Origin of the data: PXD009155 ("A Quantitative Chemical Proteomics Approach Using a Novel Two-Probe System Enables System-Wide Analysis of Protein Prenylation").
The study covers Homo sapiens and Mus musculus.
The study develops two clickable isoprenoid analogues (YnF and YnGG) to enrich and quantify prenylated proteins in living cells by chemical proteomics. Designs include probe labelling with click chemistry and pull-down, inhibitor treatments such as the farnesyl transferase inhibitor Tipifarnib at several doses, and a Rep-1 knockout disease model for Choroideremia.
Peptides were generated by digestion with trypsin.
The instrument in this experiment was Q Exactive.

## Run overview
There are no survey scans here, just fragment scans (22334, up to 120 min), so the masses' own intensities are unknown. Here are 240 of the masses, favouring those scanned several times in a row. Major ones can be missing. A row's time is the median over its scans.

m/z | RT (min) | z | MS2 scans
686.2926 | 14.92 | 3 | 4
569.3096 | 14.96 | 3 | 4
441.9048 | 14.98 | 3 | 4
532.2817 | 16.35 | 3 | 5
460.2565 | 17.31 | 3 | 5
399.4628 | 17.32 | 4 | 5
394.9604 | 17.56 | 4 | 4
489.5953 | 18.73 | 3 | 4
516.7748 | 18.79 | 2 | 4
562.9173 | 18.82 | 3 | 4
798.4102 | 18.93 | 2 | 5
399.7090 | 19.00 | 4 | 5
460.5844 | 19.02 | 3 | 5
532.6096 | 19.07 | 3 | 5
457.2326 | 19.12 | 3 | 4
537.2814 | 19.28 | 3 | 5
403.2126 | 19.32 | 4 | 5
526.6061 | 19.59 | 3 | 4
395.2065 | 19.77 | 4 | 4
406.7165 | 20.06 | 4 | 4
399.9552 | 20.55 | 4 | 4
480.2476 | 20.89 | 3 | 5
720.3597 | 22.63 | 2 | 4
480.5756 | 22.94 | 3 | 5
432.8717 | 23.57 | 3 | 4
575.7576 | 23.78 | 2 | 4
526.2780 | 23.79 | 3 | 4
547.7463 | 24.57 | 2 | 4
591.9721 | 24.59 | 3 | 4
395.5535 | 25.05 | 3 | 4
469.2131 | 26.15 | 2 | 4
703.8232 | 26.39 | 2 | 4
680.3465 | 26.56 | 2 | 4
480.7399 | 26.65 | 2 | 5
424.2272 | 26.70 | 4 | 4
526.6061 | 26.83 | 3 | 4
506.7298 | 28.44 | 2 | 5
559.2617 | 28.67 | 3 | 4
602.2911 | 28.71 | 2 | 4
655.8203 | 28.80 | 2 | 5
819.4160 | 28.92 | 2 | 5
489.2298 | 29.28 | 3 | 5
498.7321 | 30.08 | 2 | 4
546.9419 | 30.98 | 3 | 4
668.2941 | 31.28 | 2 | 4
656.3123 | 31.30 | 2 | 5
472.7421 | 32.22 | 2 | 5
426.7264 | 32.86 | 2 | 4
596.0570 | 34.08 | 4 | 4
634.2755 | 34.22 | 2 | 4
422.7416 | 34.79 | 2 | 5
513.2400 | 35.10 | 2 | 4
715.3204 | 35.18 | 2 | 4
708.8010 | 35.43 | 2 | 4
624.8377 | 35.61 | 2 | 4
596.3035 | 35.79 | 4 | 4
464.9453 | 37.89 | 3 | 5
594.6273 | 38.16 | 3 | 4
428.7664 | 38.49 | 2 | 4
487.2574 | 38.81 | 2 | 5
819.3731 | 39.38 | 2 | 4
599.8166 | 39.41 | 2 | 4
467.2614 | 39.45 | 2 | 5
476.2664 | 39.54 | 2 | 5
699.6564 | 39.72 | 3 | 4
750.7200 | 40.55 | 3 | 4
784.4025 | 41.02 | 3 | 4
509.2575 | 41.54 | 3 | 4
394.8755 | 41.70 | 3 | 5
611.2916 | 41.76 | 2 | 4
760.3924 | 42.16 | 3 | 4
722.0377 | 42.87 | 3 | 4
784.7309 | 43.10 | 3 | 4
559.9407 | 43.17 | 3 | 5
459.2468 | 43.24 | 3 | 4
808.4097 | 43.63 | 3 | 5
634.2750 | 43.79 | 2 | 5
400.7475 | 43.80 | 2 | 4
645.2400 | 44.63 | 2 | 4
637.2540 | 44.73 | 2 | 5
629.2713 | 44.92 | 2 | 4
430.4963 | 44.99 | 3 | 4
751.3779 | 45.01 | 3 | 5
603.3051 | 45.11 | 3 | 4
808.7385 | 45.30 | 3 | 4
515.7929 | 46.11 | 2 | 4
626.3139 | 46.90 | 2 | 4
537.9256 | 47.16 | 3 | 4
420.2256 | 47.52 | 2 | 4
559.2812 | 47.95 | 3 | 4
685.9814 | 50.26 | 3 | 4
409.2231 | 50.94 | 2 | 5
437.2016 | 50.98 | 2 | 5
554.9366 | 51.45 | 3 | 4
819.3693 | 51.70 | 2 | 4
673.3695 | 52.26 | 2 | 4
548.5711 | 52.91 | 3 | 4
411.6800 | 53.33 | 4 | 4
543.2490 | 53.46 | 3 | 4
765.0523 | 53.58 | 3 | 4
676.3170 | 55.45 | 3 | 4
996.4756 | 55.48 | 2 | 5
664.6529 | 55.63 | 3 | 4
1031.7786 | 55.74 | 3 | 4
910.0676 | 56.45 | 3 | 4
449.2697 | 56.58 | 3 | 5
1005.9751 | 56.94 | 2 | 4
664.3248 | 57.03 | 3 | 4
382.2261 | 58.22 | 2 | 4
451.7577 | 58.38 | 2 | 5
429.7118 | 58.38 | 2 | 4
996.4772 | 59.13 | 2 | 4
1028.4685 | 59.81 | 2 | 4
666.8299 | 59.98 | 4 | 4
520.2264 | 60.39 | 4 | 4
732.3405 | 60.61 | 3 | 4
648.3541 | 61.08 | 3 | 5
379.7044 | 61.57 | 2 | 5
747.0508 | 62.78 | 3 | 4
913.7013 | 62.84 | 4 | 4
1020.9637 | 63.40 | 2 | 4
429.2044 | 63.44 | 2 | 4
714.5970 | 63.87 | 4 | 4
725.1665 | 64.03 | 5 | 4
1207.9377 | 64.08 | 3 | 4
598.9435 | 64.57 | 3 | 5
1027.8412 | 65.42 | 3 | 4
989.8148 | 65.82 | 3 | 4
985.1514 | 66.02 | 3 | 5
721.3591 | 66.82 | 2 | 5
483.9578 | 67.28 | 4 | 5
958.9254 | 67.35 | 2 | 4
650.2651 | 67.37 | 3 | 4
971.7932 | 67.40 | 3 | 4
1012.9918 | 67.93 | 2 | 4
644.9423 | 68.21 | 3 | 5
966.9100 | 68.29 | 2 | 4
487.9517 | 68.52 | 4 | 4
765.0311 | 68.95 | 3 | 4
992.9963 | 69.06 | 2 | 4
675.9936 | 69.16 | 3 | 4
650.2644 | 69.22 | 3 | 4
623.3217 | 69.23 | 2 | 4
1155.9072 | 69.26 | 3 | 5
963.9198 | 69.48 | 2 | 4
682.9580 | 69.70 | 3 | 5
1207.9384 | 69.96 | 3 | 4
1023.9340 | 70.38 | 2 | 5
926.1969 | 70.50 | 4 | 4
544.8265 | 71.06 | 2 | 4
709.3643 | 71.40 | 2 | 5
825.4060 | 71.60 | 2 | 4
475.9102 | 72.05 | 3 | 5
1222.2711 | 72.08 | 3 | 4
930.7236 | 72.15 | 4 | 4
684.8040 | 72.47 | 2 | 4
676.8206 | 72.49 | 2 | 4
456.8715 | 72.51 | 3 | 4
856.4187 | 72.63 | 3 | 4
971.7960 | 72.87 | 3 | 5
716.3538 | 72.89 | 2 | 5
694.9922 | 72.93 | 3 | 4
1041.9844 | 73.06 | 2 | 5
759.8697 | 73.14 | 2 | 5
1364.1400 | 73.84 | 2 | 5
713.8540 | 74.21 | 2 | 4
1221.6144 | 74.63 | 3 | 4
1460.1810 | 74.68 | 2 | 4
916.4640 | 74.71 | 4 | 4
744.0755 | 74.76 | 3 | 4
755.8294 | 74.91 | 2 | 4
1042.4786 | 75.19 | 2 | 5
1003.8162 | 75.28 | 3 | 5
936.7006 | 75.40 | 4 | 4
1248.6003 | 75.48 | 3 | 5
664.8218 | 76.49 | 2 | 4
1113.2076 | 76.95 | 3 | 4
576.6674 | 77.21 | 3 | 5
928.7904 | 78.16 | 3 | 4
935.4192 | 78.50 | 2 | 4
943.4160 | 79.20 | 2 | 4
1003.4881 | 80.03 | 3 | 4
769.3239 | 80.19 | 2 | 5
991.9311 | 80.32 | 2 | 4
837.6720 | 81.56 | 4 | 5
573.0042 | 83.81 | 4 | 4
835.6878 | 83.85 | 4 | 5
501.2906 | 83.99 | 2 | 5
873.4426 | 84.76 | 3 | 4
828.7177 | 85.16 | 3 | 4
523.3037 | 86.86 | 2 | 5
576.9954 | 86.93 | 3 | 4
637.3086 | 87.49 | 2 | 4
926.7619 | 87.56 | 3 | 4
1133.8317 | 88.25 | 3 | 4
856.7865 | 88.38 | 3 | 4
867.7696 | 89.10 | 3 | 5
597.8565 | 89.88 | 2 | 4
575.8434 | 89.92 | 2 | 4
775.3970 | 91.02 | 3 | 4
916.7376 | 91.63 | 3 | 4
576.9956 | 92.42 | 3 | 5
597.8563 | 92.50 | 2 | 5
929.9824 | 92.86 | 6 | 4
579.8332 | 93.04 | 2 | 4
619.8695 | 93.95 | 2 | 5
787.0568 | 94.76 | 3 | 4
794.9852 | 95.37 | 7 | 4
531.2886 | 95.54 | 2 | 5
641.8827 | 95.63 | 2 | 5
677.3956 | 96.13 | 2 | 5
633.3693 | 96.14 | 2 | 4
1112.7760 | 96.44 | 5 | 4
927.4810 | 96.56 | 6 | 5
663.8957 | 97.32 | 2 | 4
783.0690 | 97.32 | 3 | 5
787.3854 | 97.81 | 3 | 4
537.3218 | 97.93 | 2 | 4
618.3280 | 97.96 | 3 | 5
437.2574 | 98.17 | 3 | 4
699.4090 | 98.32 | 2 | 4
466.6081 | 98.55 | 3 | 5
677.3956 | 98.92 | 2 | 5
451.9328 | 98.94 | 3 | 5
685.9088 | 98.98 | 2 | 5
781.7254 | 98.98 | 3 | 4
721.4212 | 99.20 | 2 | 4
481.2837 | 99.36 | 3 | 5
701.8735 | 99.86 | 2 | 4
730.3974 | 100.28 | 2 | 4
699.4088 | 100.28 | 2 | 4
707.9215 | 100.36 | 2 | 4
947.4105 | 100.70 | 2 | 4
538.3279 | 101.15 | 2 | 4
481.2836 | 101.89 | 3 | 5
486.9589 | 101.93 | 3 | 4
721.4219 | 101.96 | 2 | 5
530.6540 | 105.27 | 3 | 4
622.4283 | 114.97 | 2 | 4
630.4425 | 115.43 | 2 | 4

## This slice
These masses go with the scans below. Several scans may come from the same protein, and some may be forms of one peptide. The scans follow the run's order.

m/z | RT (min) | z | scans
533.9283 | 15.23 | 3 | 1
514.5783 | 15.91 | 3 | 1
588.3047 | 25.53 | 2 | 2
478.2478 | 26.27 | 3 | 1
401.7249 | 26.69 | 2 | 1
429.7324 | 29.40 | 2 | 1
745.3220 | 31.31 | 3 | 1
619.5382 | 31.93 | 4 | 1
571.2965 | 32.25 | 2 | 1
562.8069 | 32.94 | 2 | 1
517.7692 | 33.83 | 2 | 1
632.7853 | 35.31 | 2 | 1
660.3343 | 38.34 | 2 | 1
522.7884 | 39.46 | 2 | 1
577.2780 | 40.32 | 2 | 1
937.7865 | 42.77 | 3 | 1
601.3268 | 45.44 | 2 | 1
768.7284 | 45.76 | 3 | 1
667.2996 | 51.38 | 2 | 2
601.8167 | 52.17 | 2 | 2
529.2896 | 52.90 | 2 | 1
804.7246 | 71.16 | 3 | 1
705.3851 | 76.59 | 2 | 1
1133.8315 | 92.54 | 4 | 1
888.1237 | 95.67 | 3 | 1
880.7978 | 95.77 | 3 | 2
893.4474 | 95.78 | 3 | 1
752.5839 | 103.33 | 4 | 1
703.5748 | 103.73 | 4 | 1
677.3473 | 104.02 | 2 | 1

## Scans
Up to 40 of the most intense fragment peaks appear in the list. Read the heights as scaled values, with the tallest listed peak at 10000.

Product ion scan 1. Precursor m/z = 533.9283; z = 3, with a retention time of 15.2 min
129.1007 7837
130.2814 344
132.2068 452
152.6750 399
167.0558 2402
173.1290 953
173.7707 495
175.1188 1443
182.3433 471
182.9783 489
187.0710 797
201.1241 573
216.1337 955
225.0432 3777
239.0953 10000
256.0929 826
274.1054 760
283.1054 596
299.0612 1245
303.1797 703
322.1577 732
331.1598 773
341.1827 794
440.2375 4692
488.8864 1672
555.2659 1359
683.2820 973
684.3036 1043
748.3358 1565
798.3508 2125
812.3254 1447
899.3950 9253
Fragment ions: y1 = 175.1188 | b2 = 216.1337 | int DAS-18 = 256.0929 | int DAS = 274.1054 | y2 = 303.1797 | b3 = 331.1598 | y3 = 440.2375 | y4 = 555.2659 | y5 = 684.3036 | y6 = 798.3508 | y7 = 899.3950
Rank 1: SKDASLVTNEDHQR
How sure: almost certain
Source protein: Centromere protein F (CENPF, P49454)

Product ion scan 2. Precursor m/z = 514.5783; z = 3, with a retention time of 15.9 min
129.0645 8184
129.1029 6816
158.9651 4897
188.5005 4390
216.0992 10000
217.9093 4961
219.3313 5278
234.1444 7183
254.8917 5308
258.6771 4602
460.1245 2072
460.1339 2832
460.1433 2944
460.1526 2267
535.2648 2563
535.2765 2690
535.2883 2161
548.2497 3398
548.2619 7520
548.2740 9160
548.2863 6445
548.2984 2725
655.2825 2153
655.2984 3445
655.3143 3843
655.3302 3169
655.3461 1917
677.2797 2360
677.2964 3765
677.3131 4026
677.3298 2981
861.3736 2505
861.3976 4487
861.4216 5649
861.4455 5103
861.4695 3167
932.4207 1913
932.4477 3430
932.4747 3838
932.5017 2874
Fragment ions: y1-18 = 129.1029 | b2 = 216.0992 | y2 = 234.1444 | y10^2 = 535.2648 | y5 = 548.2619 | y12-17^2 = 655.2984 | y6 = 677.3131 | y8 = 861.4216 | y9 = 932.4747
Rank 1: TNQEHAALEAENSK
How sure: almost certain
Source protein: Centromere protein F (CENPF, P49454)

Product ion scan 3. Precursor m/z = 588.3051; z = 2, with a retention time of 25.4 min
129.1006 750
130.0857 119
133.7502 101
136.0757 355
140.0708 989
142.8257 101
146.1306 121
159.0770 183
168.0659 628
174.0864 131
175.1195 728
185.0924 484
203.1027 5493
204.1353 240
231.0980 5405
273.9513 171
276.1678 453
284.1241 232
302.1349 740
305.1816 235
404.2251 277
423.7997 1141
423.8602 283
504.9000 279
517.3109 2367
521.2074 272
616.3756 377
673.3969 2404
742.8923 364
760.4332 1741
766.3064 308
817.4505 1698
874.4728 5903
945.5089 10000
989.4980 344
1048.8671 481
Fragment ions: y1 = 175.1195 | a2 = 203.1027 | b2 = 231.0980 | y2 = 276.1678 | b3-18 = 284.1241 | b3 = 302.1349 | y3 = 404.2251 | y4 = 517.3109 | y5 = 616.3756 | y6 = 673.3969 | y7 = 760.4332 | y8 = 817.4505 | y9 = 874.4728 | y10 = 945.5089
Rank 1: TEAGGSGVLQTR
How sure: almost certain
Source protein: EH domain-binding protein 1-like protein 1 (EHBP1L1, Q8N3D4)

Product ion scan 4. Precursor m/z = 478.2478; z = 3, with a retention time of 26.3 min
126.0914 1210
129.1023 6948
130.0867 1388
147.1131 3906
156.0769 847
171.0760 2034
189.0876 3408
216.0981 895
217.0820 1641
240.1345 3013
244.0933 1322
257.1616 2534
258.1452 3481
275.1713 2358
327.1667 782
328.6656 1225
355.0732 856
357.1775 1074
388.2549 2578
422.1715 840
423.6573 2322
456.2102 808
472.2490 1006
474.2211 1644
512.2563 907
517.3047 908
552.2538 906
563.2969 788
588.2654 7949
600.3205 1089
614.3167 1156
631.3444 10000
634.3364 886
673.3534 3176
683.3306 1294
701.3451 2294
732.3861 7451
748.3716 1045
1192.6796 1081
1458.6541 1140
Fragment ions: y1-18 = 129.1023 | y1-17 = 130.0867 | y1 = 147.1131 | a2 = 189.0876 | int TN = 216.0981 | b2 = 217.0820 | int EN = 244.0933 | y2-18 = 257.1616 | y2-17 = 258.1452 | y2 = 275.1713 | b3-18 = 327.1667 | int ENL = 357.1775 | y3 = 388.2549 | b4-18 = 456.2102 | precursor-18^3 = 472.2490 | b4 = 474.2211 | y4 = 517.3047 | b5 = 588.2654 | y10-17^2 = 600.3205 | y5-17 = 614.3167 | y5 = 631.3444 | y11^2 = 673.3534 | b6-18 = 683.3306 | b6 = 701.3451 | y6 = 732.3861
Rank 1: SEKENLTNELQK
How sure: almost certain
Source protein: Centromere protein F (CENPF, P49454)

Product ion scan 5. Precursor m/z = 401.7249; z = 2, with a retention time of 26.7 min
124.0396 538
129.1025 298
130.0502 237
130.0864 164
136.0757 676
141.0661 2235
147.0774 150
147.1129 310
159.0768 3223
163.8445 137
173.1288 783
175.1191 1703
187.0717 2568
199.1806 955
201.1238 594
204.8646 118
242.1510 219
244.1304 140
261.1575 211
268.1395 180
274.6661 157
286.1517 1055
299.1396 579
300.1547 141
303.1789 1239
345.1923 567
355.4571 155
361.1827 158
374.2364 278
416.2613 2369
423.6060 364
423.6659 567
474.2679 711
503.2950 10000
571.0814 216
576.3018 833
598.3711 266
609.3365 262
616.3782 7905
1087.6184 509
Fragment ions: a2 = 159.0768 | int LS-28 = 173.1288 | y1 = 175.1191 | b2 = 187.0717 | int LS = 201.1238 | int IQ = 242.1510 | y2-17 = 286.1517 | b3 = 300.1547 | y2 = 303.1789 | y3 = 416.2613 | y4 = 503.2950 | y5-18 = 598.3711 | y5 = 616.3782
Rank 1: GELSIQR
How sure: almost certain
Source protein: Protein Spindly (SPDL1, Q96EA4)

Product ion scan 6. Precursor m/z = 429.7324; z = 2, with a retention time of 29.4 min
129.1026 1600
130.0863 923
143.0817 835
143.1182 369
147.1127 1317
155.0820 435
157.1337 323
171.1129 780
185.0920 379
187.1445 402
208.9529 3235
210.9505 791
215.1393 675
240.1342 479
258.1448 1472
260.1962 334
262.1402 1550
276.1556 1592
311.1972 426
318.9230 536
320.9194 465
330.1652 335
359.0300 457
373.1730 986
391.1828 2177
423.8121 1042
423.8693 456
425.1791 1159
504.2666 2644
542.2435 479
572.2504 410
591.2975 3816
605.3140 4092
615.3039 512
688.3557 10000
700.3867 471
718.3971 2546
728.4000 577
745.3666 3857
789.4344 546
Fragment ions: y1-18 = 129.1026 | y1-17 = 130.0863 | a2 = 143.1182 | y1 = 147.1127 | int GP = 155.0820 | b2 = 171.1129 | int PS = 185.0920 | y2 = 262.1402 | int SIE = 330.1652 | y3-18 = 373.1730 | y3 = 391.1828 | y4 = 504.2666 | int PSIED = 542.2435 | y5 = 591.2975 | y6 = 688.3557 | y7 = 745.3666
Rank 1: LGPSIEDK
How sure: almost certain
Source protein: EH domain-binding protein 1-like protein 1 (EHBP1L1, Q8N3D4)

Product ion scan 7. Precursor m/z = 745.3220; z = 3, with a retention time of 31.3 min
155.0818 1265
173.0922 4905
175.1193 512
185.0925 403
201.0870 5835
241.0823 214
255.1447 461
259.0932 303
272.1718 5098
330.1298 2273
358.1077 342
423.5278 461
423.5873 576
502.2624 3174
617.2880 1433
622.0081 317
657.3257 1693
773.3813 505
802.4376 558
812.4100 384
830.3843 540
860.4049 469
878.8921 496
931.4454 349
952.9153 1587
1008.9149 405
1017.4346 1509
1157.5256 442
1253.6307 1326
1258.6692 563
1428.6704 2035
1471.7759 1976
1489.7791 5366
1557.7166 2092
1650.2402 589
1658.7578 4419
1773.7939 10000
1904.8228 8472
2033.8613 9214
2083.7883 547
Fragment ions: a2 = 173.0922 | y1 = 175.1193 | b2 = 201.0870 | int EE-18 = 241.0823 | y2-17 = 255.1447 | int EE = 259.0932 | y2 = 272.1718 | b3 = 330.1298 | y4 = 502.2624 | y5 = 617.2880 | y12^2 = 657.3257 | y7 = 773.3813 | y8 = 860.4049 | y16-17^2 = 878.8921 | y9 = 931.4454 | y17^2 = 952.9153 | y18-17^2 = 1008.9149 | y18^2 = 1017.4346 | y11 = 1157.5256 | y13 = 1428.6704 | y14 = 1557.7166 | y15 = 1658.7578 | y16 = 1773.7939 | y17 = 1904.8228 | y18 = 2033.8613
Rank 1: AEEMDTEDRPEASGVDTEPR
How sure: almost certain
Source protein: EH domain-binding protein 1-like protein 1 (EHBP1L1, Q8N3D4)

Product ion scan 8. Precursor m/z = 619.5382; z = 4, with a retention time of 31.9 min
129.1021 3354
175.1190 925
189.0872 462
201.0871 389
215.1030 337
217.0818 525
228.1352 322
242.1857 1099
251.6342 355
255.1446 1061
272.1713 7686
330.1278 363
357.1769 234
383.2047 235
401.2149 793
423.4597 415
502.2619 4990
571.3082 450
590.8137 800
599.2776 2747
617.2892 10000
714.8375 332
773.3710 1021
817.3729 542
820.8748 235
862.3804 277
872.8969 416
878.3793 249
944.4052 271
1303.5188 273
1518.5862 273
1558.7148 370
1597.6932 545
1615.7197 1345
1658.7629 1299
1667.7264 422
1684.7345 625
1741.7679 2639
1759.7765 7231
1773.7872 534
Relative to scan 7, this peptide measures about 241.18 Da heavier. The peaks in common include scan 7's y1, y2, y4, y5, y7, y15 and y16. Moved by the same mass: that scan's b3 to 571.3082 (b5 here).
Fragment ions: y1 = 175.1190 | int DT-28 = 189.0872 | int AE = 201.0871 | int VD = 215.1030 | int DT = 217.0818 | b2 = 242.1857 | y4^2 = 251.6342 | y2-17 = 255.1446 | y2 = 272.1713 | int AEE = 330.1278 | y3-18 = 383.2047 | y3 = 401.2149 | y4 = 502.2619 | b5 = 571.3082 | y5-18 = 599.2776 | y5 = 617.2892 | y13^2 = 714.8375 | y7 = 773.3710 | b7 = 817.3729 | y15-18^2 = 820.8748 | y17-17^2 = 944.4052 | b14 = 1615.7197 | y15 = 1658.7629 | b15-18 = 1684.7345 | b16-18 = 1741.7679 | b16 = 1759.7765 | y16 = 1773.7872
Rank 1: LKAEEMDTEDRPEASGVDTEPR
How sure: almost certain
Source protein: EH domain-binding protein 1-like protein 1 (EHBP1L1, Q8N3D4)

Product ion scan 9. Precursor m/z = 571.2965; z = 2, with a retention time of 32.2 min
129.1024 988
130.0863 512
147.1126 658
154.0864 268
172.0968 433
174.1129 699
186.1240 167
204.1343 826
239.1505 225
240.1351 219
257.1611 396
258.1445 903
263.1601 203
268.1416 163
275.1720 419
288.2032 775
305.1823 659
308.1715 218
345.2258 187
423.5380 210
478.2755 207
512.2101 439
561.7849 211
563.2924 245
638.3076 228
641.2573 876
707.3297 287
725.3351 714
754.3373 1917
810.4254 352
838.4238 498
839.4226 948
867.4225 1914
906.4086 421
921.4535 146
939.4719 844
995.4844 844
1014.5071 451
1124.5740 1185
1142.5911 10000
Fragment ions: y1-18 = 129.1024 | y1-17 = 130.0863 | y1 = 147.1126 | y2-18 = 257.1611 | y2-17 = 258.1445 | b2 = 268.1416 | y2 = 275.1720 | b4 = 512.2101 | b5 = 641.2573 | b6 = 754.3373 | a7 = 839.4226 | b7 = 867.4225 | b8 = 995.4844
Rank 1: (pyro)-QREDELIQK
How sure: almost certain
Source protein: bMERB domain-containing protein 1 (BMERB1, Q96MC5)

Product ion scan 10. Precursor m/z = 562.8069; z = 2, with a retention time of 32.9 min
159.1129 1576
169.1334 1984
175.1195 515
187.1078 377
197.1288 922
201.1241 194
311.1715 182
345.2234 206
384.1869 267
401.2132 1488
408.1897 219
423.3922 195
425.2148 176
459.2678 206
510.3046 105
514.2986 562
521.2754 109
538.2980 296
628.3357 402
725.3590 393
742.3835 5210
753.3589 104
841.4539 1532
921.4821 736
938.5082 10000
Fragment ions: a2 = 159.1129 | int VP-28 = 169.1334 | y1 = 175.1195 | b2 = 187.1078 | int VP = 197.1288 | int PVN = 311.1715 | y3-17 = 384.1869 | y3 = 401.2132 | int PVNN = 425.2148 | y4 = 514.2986 | int PVNNL = 538.2980 | y5 = 628.3357 | y6-17 = 725.3590 | y6 = 742.3835 | y7 = 841.4539 | y8-17 = 921.4821 | y8 = 938.5082
Rank 1: SVPVNNLPER
How sure: almost certain
Source protein: Centromere protein F (CENPF, P49454)

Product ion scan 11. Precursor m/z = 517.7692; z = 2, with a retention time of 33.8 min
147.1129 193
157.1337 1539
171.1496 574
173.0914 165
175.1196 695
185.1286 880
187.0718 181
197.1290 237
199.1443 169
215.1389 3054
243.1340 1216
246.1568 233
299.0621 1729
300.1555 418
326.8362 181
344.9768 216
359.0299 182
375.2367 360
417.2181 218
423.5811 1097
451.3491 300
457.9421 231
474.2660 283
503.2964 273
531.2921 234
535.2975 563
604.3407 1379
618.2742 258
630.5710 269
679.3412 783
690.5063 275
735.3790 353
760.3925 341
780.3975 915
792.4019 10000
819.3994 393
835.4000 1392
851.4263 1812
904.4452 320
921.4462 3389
Fragment ions: y1 = 175.1196 | int EG = 187.0718 | a2 = 215.1389 | b2 = 243.1340 | b3 = 300.1555 | y3 = 375.2367 | y4 = 503.2964 | y5 = 604.3407 | y6 = 735.3790 | y7 = 792.4019 | y8 = 921.4462
Rank 1: IEGMTQSLR
How sure: almost certain
Source protein: Centromere protein F (CENPF, P49454)

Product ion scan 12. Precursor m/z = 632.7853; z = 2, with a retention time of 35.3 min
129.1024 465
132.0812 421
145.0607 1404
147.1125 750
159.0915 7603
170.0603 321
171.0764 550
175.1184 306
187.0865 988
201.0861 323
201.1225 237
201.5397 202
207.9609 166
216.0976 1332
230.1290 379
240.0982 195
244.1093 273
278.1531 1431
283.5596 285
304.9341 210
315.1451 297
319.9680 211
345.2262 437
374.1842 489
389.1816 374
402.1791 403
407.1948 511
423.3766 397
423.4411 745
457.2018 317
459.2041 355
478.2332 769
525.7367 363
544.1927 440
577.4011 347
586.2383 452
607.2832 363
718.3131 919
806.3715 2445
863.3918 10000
Fragment ions: y1-18 = 129.1024 | b2 = 145.0607 | y1 = 147.1125 | immonium W = 159.0915 | int EA = 201.0861 | b3 = 216.0976 | int WG = 244.1093 | y2 = 278.1531 | int GAW = 315.1451 | a4 = 374.1842 | y3-18 = 389.1816 | b4 = 402.1791 | y3 = 407.1948 | y4 = 478.2332 | y6-17 = 718.3131 | y7 = 806.3715 | y8 = 863.3918
Rank 1: SGAWGAQEAEMK
How sure: almost certain
Source protein: EH domain-binding protein 1-like protein 1 (EHBP1L1, Q8N3D4)

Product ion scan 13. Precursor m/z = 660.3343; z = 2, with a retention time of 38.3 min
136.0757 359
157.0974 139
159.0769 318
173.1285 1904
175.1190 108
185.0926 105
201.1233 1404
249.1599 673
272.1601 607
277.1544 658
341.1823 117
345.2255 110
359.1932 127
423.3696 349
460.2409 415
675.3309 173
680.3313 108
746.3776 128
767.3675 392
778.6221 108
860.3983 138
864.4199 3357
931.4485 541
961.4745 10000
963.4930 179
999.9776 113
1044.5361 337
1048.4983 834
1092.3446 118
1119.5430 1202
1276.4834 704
Fragment ions: immonium Y = 136.0757 | int SP-28 = 157.0974 | int AS = 159.0769 | a2 = 173.1285 | y1 = 175.1190 | int SP = 185.0926 | b2 = 201.1233 | b3 = 272.1601 | b4-18 = 341.1823 | b4 = 359.1932 | y5 = 680.3313 | y6 = 767.3675 | y7 = 864.4199 | y8 = 961.4745 | y9 = 1048.4983 | y10 = 1119.5430
Rank 1: SIASPPSYENVR
How sure: almost certain
Source protein: Rho-related GTP-binding protein RhoG (RHOG, P84095)

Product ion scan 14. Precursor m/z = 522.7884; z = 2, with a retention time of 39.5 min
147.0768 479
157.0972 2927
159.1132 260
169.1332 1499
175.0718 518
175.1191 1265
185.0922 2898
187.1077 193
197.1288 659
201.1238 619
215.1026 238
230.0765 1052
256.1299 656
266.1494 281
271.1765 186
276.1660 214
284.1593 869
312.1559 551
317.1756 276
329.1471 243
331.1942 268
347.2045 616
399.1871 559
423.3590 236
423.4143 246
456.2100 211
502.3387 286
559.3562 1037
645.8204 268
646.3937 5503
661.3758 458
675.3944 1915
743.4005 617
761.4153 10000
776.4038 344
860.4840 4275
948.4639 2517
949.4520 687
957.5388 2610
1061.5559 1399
Fragment ions: a2 = 157.0972 | int PV-28 = 169.1332 | y1 = 175.1191 | b2 = 185.0922 | int VD-28 = 187.1077 | int PV = 197.1288 | int VD = 215.1026 | b3-18 = 266.1494 | y2-17 = 271.1765 | b3 = 284.1593 | int PVD = 312.1559 | b4 = 399.1871 | int PVDSG = 456.2100 | y4 = 502.3387 | y5 = 559.3562 | y6 = 646.3937 | y7-18 = 743.4005 | y7 = 761.4153 | y8 = 860.4840 | y9 = 957.5388
Rank 1: SPVDSGTILR
How sure: almost certain
Source protein: Centromere protein F (CENPF, P49454)

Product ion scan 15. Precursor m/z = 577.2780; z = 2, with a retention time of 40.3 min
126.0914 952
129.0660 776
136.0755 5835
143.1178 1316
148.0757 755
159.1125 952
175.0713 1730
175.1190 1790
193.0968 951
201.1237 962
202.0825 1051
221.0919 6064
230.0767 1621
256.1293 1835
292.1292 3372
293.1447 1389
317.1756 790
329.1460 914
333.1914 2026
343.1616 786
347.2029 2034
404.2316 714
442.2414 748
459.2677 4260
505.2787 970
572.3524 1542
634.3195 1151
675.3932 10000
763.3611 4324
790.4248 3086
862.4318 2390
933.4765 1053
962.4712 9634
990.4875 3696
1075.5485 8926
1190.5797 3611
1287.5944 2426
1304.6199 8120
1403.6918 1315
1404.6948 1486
Fragment ions: immonium Y = 136.0755 | a2 = 193.0968 | b2 = 221.0919 | b3 = 292.1292 | y2 = 333.1914 | y3 = 404.2316 | y4 = 505.2787 | y5 = 634.3195 | y6 = 763.3611 | y7 = 862.4318 | y8 = 933.4765 | y9 = 990.4875
Rank 1: YGAVEETAWK
How sure: almost certain
Source protein: bMERB domain-containing protein 1 (BMERB1, Q96MC5)

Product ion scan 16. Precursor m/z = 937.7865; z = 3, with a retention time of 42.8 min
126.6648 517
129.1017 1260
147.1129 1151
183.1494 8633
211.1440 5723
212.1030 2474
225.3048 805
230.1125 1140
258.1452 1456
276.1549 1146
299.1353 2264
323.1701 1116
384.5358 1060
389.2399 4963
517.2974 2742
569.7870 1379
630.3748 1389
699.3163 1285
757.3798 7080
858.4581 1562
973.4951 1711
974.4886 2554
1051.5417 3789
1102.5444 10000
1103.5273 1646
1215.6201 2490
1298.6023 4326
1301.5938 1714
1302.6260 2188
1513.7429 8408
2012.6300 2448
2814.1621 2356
Fragment ions: y1-18 = 129.1017 | y1 = 147.1129 | a2 = 183.1494 | b2 = 211.1440 | int PN = 212.1030 | int TQ = 230.1125 | y2-18 = 258.1452 | y2 = 276.1549 | int PNS = 299.1353 | int PPQ = 323.1701 | y3 = 389.2399 | y4 = 517.2974 | b10^2 = 569.7870 | y5 = 630.3748 | y13^2 = 757.3798 | y7 = 858.4581 | y8 = 973.4951 | b9 = 1051.5417 | y9 = 1102.5444 | y10 = 1215.6201 | b11 = 1298.6023 | y13 = 1513.7429
Rank 1: LPPQKEETQSC(cam)PNSLEDNNLQLEK
How sure: almost certain
Source protein: Protein Spindly (SPDL1, Q96EA4)

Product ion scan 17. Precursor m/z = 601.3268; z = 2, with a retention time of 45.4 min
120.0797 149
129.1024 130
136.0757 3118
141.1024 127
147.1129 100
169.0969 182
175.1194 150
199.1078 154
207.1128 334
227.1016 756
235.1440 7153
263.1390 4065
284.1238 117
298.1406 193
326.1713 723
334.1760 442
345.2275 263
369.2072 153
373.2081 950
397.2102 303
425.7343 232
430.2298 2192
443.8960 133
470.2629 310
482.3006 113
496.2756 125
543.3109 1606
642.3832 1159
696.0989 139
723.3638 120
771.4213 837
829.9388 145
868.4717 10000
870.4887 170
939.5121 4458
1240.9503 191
Fragment ions: y1-18 = 129.1024 | immonium Y = 136.0757 | int AP-28 = 141.1024 | y1 = 147.1129 | int AP = 169.0969 | int PE-28 = 199.1078 | int PE = 227.1016 | a2 = 235.1440 | b2 = 263.1390 | int GPE = 284.1238 | int APE = 298.1406 | int PEV = 326.1713 | b3 = 334.1760 | y3 = 373.2081 | int VAPE = 397.2102 | y8-18^2 = 425.7343 | y4 = 430.2298 | y9^2 = 470.2629 | int PEVLG = 496.2756 | y5 = 543.3109 | y6 = 642.3832 | y7 = 771.4213 | y8 = 868.4717 | y9 = 939.5121
Rank 1: YVAPEVLGPEK
How sure: almost certain
Source protein: MAP kinase-activated protein kinase 3 (MAPKAPK3, Q16644) (or a close relative)

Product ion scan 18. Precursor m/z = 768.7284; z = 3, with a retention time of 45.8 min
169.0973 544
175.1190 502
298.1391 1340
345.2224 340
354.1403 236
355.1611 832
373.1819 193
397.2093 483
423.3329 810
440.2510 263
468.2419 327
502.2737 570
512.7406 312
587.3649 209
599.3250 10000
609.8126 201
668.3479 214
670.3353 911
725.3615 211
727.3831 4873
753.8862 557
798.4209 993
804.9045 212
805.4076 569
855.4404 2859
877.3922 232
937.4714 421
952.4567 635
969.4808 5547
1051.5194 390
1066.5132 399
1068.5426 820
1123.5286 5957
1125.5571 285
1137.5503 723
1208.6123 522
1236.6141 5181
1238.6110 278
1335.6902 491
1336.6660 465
Fragment ions: int PA = 169.0973 | y1 = 175.1190 | int PAE = 298.1391 | int PAEG = 355.1611 | b3 = 373.1819 | int PAEV = 397.2093 | int PAEGL = 468.2419 | y6 = 502.2737 | y7 = 599.3250 | b12-18^2 = 609.8126 | b13^2 = 668.3479 | b14^2 = 725.3615 | y9 = 727.3831 | b15^2 = 753.8862 | y10 = 798.4209 | y11 = 855.4404 | b9 = 937.4714 | y12-17 = 952.4567 | y12 = 969.4808 | y13-17 = 1051.5194 | b10 = 1066.5132 | y13 = 1068.5426 | b11 = 1123.5286 | b12 = 1236.6141 | b13 = 1335.6902
Rank 1: ESRPAEVPAEGLVNGAGAPGGGGVR
How sure: almost certain
Source protein: EH domain-binding protein 1-like protein 1 (EHBP1L1, Q8N3D4)

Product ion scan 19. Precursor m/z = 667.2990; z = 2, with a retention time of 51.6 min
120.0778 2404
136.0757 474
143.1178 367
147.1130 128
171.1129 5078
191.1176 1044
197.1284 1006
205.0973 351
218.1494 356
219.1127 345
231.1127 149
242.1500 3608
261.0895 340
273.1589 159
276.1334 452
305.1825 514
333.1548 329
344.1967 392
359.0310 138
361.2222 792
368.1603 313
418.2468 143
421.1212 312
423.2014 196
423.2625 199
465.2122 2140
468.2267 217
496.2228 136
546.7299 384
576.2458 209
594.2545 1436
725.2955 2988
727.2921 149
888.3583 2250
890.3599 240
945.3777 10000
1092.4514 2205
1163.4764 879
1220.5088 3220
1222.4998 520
Fragment ions: immonium Y = 136.0757 | a2 = 143.1178 | y1 = 147.1130 | b2 = 171.1129 | int AF-28 = 191.1176 | int FG = 205.0973 | y2 = 218.1494 | int AF = 219.1127 | b3 = 242.1500 | int ME = 261.0895 | int GAF = 276.1334 | y3 = 305.1825 | int GAFG = 333.1548 | int FGY = 368.1603 | int MEC(cam) = 421.1212 | y4 = 465.2122 | y9^2 = 546.7299 | y5-18 = 576.2458 | y5 = 594.2545 | y6 = 725.2955 | y7 = 888.3583 | y8 = 945.3777 | y9 = 1092.4514 | y10 = 1163.4764 | y11 = 1220.5088
Rank 1: IGAFGYMEC(cam)SAK
How sure: almost certain
Source protein: Transforming protein RhoA (RHOA, P61586)

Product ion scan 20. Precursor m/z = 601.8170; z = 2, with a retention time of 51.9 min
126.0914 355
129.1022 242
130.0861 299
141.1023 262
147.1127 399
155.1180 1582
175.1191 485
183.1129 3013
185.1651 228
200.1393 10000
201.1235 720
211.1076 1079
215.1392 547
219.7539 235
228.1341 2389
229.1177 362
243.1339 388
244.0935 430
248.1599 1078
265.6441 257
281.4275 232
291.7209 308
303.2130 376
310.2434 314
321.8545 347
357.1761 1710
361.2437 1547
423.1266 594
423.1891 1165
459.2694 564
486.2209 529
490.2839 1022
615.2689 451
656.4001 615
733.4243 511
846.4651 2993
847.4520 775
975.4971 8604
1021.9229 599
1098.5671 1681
Fragment ions: y1-18 = 129.1022 | y1-17 = 130.0861 | y1 = 147.1127 | a2 = 200.1393 | b2-17 = 211.1076 | int LT = 215.1392 | b2 = 228.1341 | int LE = 243.1339 | int EN = 244.0935 | y2 = 248.1599 | b3 = 357.1761 | y3 = 361.2437 | int LENE = 486.2209 | y4 = 490.2839 | y8 = 975.4971
Rank 1: NLENELELTK
How sure: almost certain
Source protein: Centromere protein F (CENPF, P49454)

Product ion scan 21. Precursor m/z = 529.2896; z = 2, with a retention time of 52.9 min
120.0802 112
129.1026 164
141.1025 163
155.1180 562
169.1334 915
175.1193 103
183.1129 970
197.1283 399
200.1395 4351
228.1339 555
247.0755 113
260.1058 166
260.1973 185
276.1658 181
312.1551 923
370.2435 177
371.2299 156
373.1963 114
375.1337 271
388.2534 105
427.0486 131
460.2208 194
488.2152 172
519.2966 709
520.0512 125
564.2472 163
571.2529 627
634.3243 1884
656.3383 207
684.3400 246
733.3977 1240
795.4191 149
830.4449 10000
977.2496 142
Fragment ions: y1-18 = 129.1026 | int PV-28 = 169.1334 | int PV = 197.1283 | a2 = 200.1395 | b2 = 228.1339 | int DM = 247.0755 | int MQ = 260.1058 | y2 = 260.1973 | int PVD = 312.1551 | y3-18 = 370.2435 | y3-17 = 371.2299 | int DMQ = 375.1337 | y3 = 388.2534 | int DMQL = 488.2152 | y4 = 519.2966 | int PVDMQ = 571.2529 | y5 = 634.3243 | int PVDMQL = 684.3400 | y6 = 733.3977 | y7 = 830.4449
Rank 1: NLPVDMQLK
How sure: almost certain
Source protein: Protein Spindly (SPDL1, Q96EA4)

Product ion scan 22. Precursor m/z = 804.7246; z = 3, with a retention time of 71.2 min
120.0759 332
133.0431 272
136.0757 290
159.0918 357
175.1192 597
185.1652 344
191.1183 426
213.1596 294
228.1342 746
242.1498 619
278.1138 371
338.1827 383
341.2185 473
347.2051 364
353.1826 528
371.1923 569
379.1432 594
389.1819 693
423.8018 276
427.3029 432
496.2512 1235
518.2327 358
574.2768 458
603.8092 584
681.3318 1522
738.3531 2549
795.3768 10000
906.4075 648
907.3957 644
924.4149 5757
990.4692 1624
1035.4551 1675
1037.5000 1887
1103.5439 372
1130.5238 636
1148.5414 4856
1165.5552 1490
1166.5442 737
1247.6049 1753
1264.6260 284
Fragment ions: immonium C(cam) = 133.0431 | immonium Y = 136.0757 | y1 = 175.1192 | int LV-28 = 185.1652 | a2 = 191.1183 | int LV = 213.1596 | int VQ = 228.1342 | int LQ = 242.1498 | y2 = 338.1827 | int QLV = 341.2185 | int QEL-18 = 353.1826 | int QEL = 371.1923 | b3 = 379.1432 | y9-18^2 = 389.1819 | y4 = 496.2512 | y12-18^2 = 574.2768 | y7 = 681.3318 | y8 = 738.3531 | y9 = 795.3768 | y10-18 = 906.4075 | b8 = 907.3957 | y10 = 924.4149 | b9 = 1035.4551 | y11 = 1037.5000 | b10-18 = 1130.5238 | b10 = 1148.5414 | y12 = 1165.5552 | b11 = 1247.6049 | y13 = 1264.6260
Rank 1: AFC(cam)TGQELQLVQLEGGGGAGTYR
How sure: almost certain
Source protein: EH domain-binding protein 1-like protein 1 (EHBP1L1, Q8N3D4)

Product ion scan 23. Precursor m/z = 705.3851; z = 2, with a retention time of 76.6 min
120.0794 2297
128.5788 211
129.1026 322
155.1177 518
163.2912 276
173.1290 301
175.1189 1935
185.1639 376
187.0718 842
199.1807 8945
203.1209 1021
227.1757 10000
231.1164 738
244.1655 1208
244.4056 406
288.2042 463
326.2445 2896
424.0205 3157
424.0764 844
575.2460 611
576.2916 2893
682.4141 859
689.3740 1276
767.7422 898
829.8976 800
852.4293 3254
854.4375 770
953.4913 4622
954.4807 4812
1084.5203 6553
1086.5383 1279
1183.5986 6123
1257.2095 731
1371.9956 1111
Fragment ions: y1 = 175.1189 | a2 = 199.1807 | int VM-28 = 203.1209 | b2 = 227.1757 | int VM = 231.1164 | y2 = 288.2042 | b3 = 326.2445 | y4 = 576.2916 | y5 = 689.3740 | y6 = 852.4293 | y7 = 953.4913 | y8 = 1084.5203 | y9 = 1183.5986
Rank 1: LIVMTYLC(cam)QIR
How sure: almost certain
Source protein: EH domain-binding protein 1-like protein 1 (EHBP1L1, Q8N3D4)

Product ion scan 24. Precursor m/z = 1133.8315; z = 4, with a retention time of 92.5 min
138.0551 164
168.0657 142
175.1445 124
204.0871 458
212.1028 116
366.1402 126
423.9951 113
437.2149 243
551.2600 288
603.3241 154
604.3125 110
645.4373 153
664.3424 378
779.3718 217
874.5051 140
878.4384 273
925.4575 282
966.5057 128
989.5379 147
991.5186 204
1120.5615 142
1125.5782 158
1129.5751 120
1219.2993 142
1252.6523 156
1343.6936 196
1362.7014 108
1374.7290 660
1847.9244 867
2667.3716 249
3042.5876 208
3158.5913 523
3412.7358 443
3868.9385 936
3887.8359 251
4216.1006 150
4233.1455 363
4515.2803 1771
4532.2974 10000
Fragment ions: b4 = 437.2149 | b5 = 551.2600 | b6 = 664.3424 | b7 = 779.3718 | b8 = 878.4384 | b9 = 991.5186 | b10 = 1120.5615 | precursor-17^4 = 1129.5751 | y24^2 = 1362.7014 | y30 = 3412.7358 | y34 = 3868.9385 | y37-17 = 4216.1006 | y37 = 4233.1455 | precursor = 4532.2974
Rank 1: LGEHNIDVLEGNEQFINAAKIITH(cam)PNFNGNTLDNDIMLIK
How sure: less likely
Could also be: LGEHNIDVLEGNEQFINAAK(cam)IITHPNFNGNTLDNDIMLIK (less likely)
The fragments leave the site open.
Source protein: Trypsin (P00761, Sus scrofa), a common contaminant, if the peptide is right

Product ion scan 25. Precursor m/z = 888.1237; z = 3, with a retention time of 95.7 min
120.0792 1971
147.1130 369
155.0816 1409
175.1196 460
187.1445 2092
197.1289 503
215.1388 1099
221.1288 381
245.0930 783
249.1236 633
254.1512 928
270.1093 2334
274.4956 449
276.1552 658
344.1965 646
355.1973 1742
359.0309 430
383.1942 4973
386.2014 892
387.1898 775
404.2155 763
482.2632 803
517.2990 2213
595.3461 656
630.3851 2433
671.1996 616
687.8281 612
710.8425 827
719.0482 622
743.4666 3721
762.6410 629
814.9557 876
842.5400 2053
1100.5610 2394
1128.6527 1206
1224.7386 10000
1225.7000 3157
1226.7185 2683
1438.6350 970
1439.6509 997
Fragment ions: immonium F = 120.0792 | y1 = 147.1130 | int PG = 155.0816 | a2 = 187.1445 | b2-18 = 197.1289 | b2 = 215.1388 | int TF-28 = 221.1288 | int TF = 249.1236 | int PGV = 254.1512 | int PGD = 270.1093 | y2 = 276.1552 | b3-18 = 344.1965 | int PGDI = 383.1942 | y3-18 = 386.2014 | y3-17 = 387.1898 | y3 = 404.2155 | int PGDIV = 482.2632 | y4 = 517.2990 | int PGDIVL = 595.3461 | y5 = 630.3851 | y6 = 743.4666 | y15^2 = 814.9557 | y7 = 842.5400 | y21^2 = 1100.5610 | y11 = 1224.7386 | b14 = 1438.6350 | b14+i = 1439.6509
Rank 1: ITFTGEADQAPGVEPGDIVLLLQEK, carrying a sodium ion in place of a proton (+21.982 Da) at an undetermined site
How sure: about even
Source protein: DnaJ homolog subfamily A member 2 (DNAJA2, O60884), if the peptide is right

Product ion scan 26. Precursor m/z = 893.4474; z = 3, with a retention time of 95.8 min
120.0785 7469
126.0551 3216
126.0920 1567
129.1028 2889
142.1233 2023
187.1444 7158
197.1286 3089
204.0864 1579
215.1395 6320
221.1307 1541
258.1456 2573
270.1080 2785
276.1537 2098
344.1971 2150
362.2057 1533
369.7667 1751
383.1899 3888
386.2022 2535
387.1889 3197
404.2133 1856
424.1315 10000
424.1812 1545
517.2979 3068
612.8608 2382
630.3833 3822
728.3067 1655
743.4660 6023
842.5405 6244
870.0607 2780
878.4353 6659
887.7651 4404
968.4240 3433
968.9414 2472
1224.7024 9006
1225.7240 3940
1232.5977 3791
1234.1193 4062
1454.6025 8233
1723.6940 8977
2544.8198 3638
Fragment ions: immonium F = 120.0785 | y1-18 = 129.1028 | a2 = 187.1444 | b2-18 = 197.1286 | b2 = 215.1395 | y2-18 = 258.1456 | int PGD = 270.1080 | y2 = 276.1537 | b3-18 = 344.1971 | b3 = 362.2057 | int PGVE = 383.1899 | y3-18 = 386.2022 | y3-17 = 387.1889 | y3 = 404.2133 | y4 = 517.2979 | y11^2 = 612.8608 | y5 = 630.3833 | y6 = 743.4660 | y7 = 842.5405 | precursor-17^3 = 887.7651 | y11 = 1224.7024 | y23^2 = 1232.5977 | b14 = 1454.6025 | b17 = 1723.6940
Rank 1: ITFTGEADQAPGVEPGDIVLLLQEK, carrying a calcium ion in place of two protons (+37.947 Da) at an undetermined site
How sure: about even
Source protein: DnaJ homolog subfamily A member 2 (DNAJA2, O60884), if the peptide is right

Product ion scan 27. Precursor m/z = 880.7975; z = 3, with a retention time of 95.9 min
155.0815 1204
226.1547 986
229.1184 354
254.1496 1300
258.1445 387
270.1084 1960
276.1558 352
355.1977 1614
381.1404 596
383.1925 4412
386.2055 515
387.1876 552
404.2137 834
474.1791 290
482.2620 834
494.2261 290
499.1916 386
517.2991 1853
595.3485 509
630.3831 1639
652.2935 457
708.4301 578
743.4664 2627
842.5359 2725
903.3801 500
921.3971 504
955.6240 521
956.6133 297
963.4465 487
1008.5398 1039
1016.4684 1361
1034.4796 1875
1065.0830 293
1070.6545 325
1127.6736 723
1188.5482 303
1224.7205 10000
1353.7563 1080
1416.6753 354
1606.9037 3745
Fragment ions: int PG = 155.0815 | int VE = 229.1184 | int PGV = 254.1496 | y2-18 = 258.1445 | int PGD = 270.1084 | y2 = 276.1558 | int PGVE = 383.1925 | y3-18 = 386.2055 | y3-17 = 387.1876 | y3 = 404.2137 | int PGDIV = 482.2620 | y4 = 517.2991 | int PGDIVL = 595.3485 | y5 = 630.3831 | y6 = 743.4664 | y7 = 842.5359 | y8 = 955.6240 | b9 = 963.4465 | b10-18 = 1016.4684 | b10 = 1034.4796 | y9 = 1070.6545 | y10 = 1127.6736 | b12 = 1188.5482 | y11 = 1224.7205 | y12 = 1353.7563 | b14 = 1416.6753 | y15 = 1606.9037
Rank 1: ITFTGEADQAPGVEPGDIVLLLQEK
How sure: almost certain
Source protein: DnaJ homolog subfamily A member 2 (DNAJA2, O60884)

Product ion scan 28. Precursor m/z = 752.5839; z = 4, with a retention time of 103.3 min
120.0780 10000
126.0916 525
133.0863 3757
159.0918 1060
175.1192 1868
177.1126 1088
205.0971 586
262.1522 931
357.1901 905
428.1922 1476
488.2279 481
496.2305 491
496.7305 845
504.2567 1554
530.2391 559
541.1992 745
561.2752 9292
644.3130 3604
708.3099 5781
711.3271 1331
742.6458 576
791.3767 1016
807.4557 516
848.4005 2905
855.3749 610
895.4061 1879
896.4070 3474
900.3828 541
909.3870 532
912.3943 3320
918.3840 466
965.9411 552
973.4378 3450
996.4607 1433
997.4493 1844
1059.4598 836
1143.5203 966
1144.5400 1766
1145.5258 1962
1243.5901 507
Fragment ions: immonium F = 120.0780 | y1 = 175.1192 | int FG = 205.0971 | y2 = 262.1522 | y7^2 = 428.1922 | y4 = 504.2567 | y9^2 = 530.2391 | b8-18 = 541.1992 | y5 = 561.2752 | y6-64 = 644.3130 | y6 = 708.3099 | y7-64 = 791.3767 | y8-64 = 848.4005 | y7 = 855.3749 | b20-18^2 = 909.3870 | y8 = 912.3943 | b20^2 = 918.3840 | b21-18^2 = 965.9411 | y9 = 1059.4598
Rank 1: EGSGGGGGMDDIFSHIFGGGLFGFM(ox)GNQSR
How sure: highly likely
Source protein: DnaJ homolog subfamily A member 2 (DNAJA2, O60884)

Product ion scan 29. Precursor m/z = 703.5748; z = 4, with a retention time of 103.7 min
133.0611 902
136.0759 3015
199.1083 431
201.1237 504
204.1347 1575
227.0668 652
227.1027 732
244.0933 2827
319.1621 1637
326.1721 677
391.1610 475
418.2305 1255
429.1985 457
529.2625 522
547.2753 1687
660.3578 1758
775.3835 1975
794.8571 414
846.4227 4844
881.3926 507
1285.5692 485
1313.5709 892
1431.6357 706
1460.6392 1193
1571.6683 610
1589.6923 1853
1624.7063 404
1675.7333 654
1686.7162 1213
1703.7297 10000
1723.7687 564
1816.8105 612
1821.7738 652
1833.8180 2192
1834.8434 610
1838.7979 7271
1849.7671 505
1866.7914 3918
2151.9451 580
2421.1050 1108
Fragment ions: nothing assigned
Rank 1: unknown

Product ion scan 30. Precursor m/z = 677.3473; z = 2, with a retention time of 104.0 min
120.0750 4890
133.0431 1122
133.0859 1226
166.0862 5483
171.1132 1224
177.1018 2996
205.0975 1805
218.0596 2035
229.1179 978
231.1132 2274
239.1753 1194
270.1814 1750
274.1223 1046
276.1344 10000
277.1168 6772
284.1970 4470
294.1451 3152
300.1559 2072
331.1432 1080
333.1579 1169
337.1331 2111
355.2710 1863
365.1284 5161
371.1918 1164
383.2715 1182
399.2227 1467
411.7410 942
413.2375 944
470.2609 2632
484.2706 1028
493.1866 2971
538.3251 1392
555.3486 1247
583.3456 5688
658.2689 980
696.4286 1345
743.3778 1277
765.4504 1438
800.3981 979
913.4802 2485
Fragment ions: immonium C(cam) = 133.0431 | y1 = 166.0862 | b2 = 171.1132 | int GLV = 270.1814 | y2-18 = 276.1344 | y2-17 = 277.1168 | b3 = 284.1970 | y2 = 294.1451 | int VEA = 300.1559 | int LC(cam)G = 331.1432 | int GFQ = 333.1579 | int C(cam)GF = 365.1284 | int GLVE = 399.2227 | int LVEA = 413.2375 | int C(cam)GFQ = 493.1866 | a6 = 555.3486 | b6 = 583.3456 | y5 = 658.2689 | b7 = 696.4286 | b9 = 913.4802
Rank 1: IGLVEALC(cam)GFQF
How sure: almost certain
Source protein: DnaJ homolog subfamily A member 2 (DNAJA2, O60884)

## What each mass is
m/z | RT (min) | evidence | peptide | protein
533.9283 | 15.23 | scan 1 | SKDASLVTNEDHQR | CENPF
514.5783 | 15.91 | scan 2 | TNQEHAALEAENSK | CENPF
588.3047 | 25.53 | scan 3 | TEAGGSGVLQTR | EHBP1L1
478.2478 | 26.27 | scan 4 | SEKENLTNELQK | CENPF
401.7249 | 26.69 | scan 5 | GELSIQR | SPDL1
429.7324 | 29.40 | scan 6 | LGPSIEDK | EHBP1L1
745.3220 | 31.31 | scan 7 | AEEMDTEDRPEASGVDTEPR | EHBP1L1
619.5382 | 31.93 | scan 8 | LKAEEMDTEDRPEASGVDTEPR | EHBP1L1
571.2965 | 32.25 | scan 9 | (pyro)-QREDELIQK | BMERB1
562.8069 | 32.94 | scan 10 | SVPVNNLPER | CENPF
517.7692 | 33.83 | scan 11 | IEGMTQSLR | CENPF
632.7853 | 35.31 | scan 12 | SGAWGAQEAEMK | EHBP1L1
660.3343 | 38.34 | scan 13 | SIASPPSYENVR | RHOG
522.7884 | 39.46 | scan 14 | SPVDSGTILR | CENPF
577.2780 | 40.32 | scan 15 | YGAVEETAWK | BMERB1
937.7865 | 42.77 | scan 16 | LPPQKEETQSC(cam)PNSLEDNNLQLEK | SPDL1
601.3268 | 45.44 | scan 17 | YVAPEVLGPEK | MAPKAPK3 (or a close relative)
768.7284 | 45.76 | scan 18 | ESRPAEVPAEGLVNGAGAPGGGGVR | EHBP1L1
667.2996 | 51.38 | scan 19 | IGAFGYMEC(cam)SAK | RHOA
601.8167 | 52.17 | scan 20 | NLENELELTK | CENPF
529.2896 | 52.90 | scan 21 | NLPVDMQLK | SPDL1
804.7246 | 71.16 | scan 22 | AFC(cam)TGQELQLVQLEGGGGAGTYR | EHBP1L1
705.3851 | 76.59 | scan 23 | LIVMTYLC(cam)QIR | EHBP1L1
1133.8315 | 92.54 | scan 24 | LGEHNIDVLEGNEQFINAAKIITH(cam)PNFNGNTLDNDIMLIK (only a guess) | Trypsin (P00761) of Sus scrofa, a contaminant, if the peptide is right
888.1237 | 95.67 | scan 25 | ITFTGEADQAPGVEPGDIVLLLQEK, carrying a sodium ion in place of a proton (+21.982 Da) at an undetermined site (only a guess) | DNAJA2, if the peptide is right
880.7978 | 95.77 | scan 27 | ITFTGEADQAPGVEPGDIVLLLQEK | DNAJA2
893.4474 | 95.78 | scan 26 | ITFTGEADQAPGVEPGDIVLLLQEK plus a calcium ion in place of two protons (+37.947 Da), site not determined (only a guess) | DNAJA2, if the peptide is right
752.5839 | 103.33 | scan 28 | EGSGGGGGMDDIFSHIFGGGLFGFM(ox)GNQSR | DNAJA2
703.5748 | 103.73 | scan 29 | unlabelled | -
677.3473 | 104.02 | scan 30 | IGLVEALC(cam)GFQF | DNAJA2

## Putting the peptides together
- Scans 1, 2, 4, 10, 11, 14 and 20: 7 peptides of Centromere protein F (CENPF, P49454). These scans cover residues 769-782, 2350-2363, 2373-2381, 2392-2403, 2592-2601, 3054-3063 and 3069-3078 of its 3114 residues.
- Scans 3, 6, 7, 8, 12, 18, 22 and 23: 8 peptides of EH domain-binding protein 1-like protein 1 (EHBP1L1, Q8N3D4). These scans cover residues 358-365, 376-397, 656-667, 949-960, 1128-1161 and 1228-1252 of its 1523 residues.
- Scans 5, 16 and 21: 3 peptides of Protein Spindly (SPDL1, Q96EA4). These scans cover residues 387-393, 480-503 and 519-527 of its 605 residues.
- Scans 9 and 15: 2 peptides of bMERB domain-containing protein 1 (BMERB1, Q96MC5). These scans cover residues 20-29 and 111-119 of its 204 residues.
- Scans 27, 28 and 30: 3 peptides of DnaJ homolog subfamily A member 2 (DNAJA2, O60884). These scans cover residues 76-105, 231-255 and 273-284 of its 412 residues. Scans 25 and 26 may belong here too.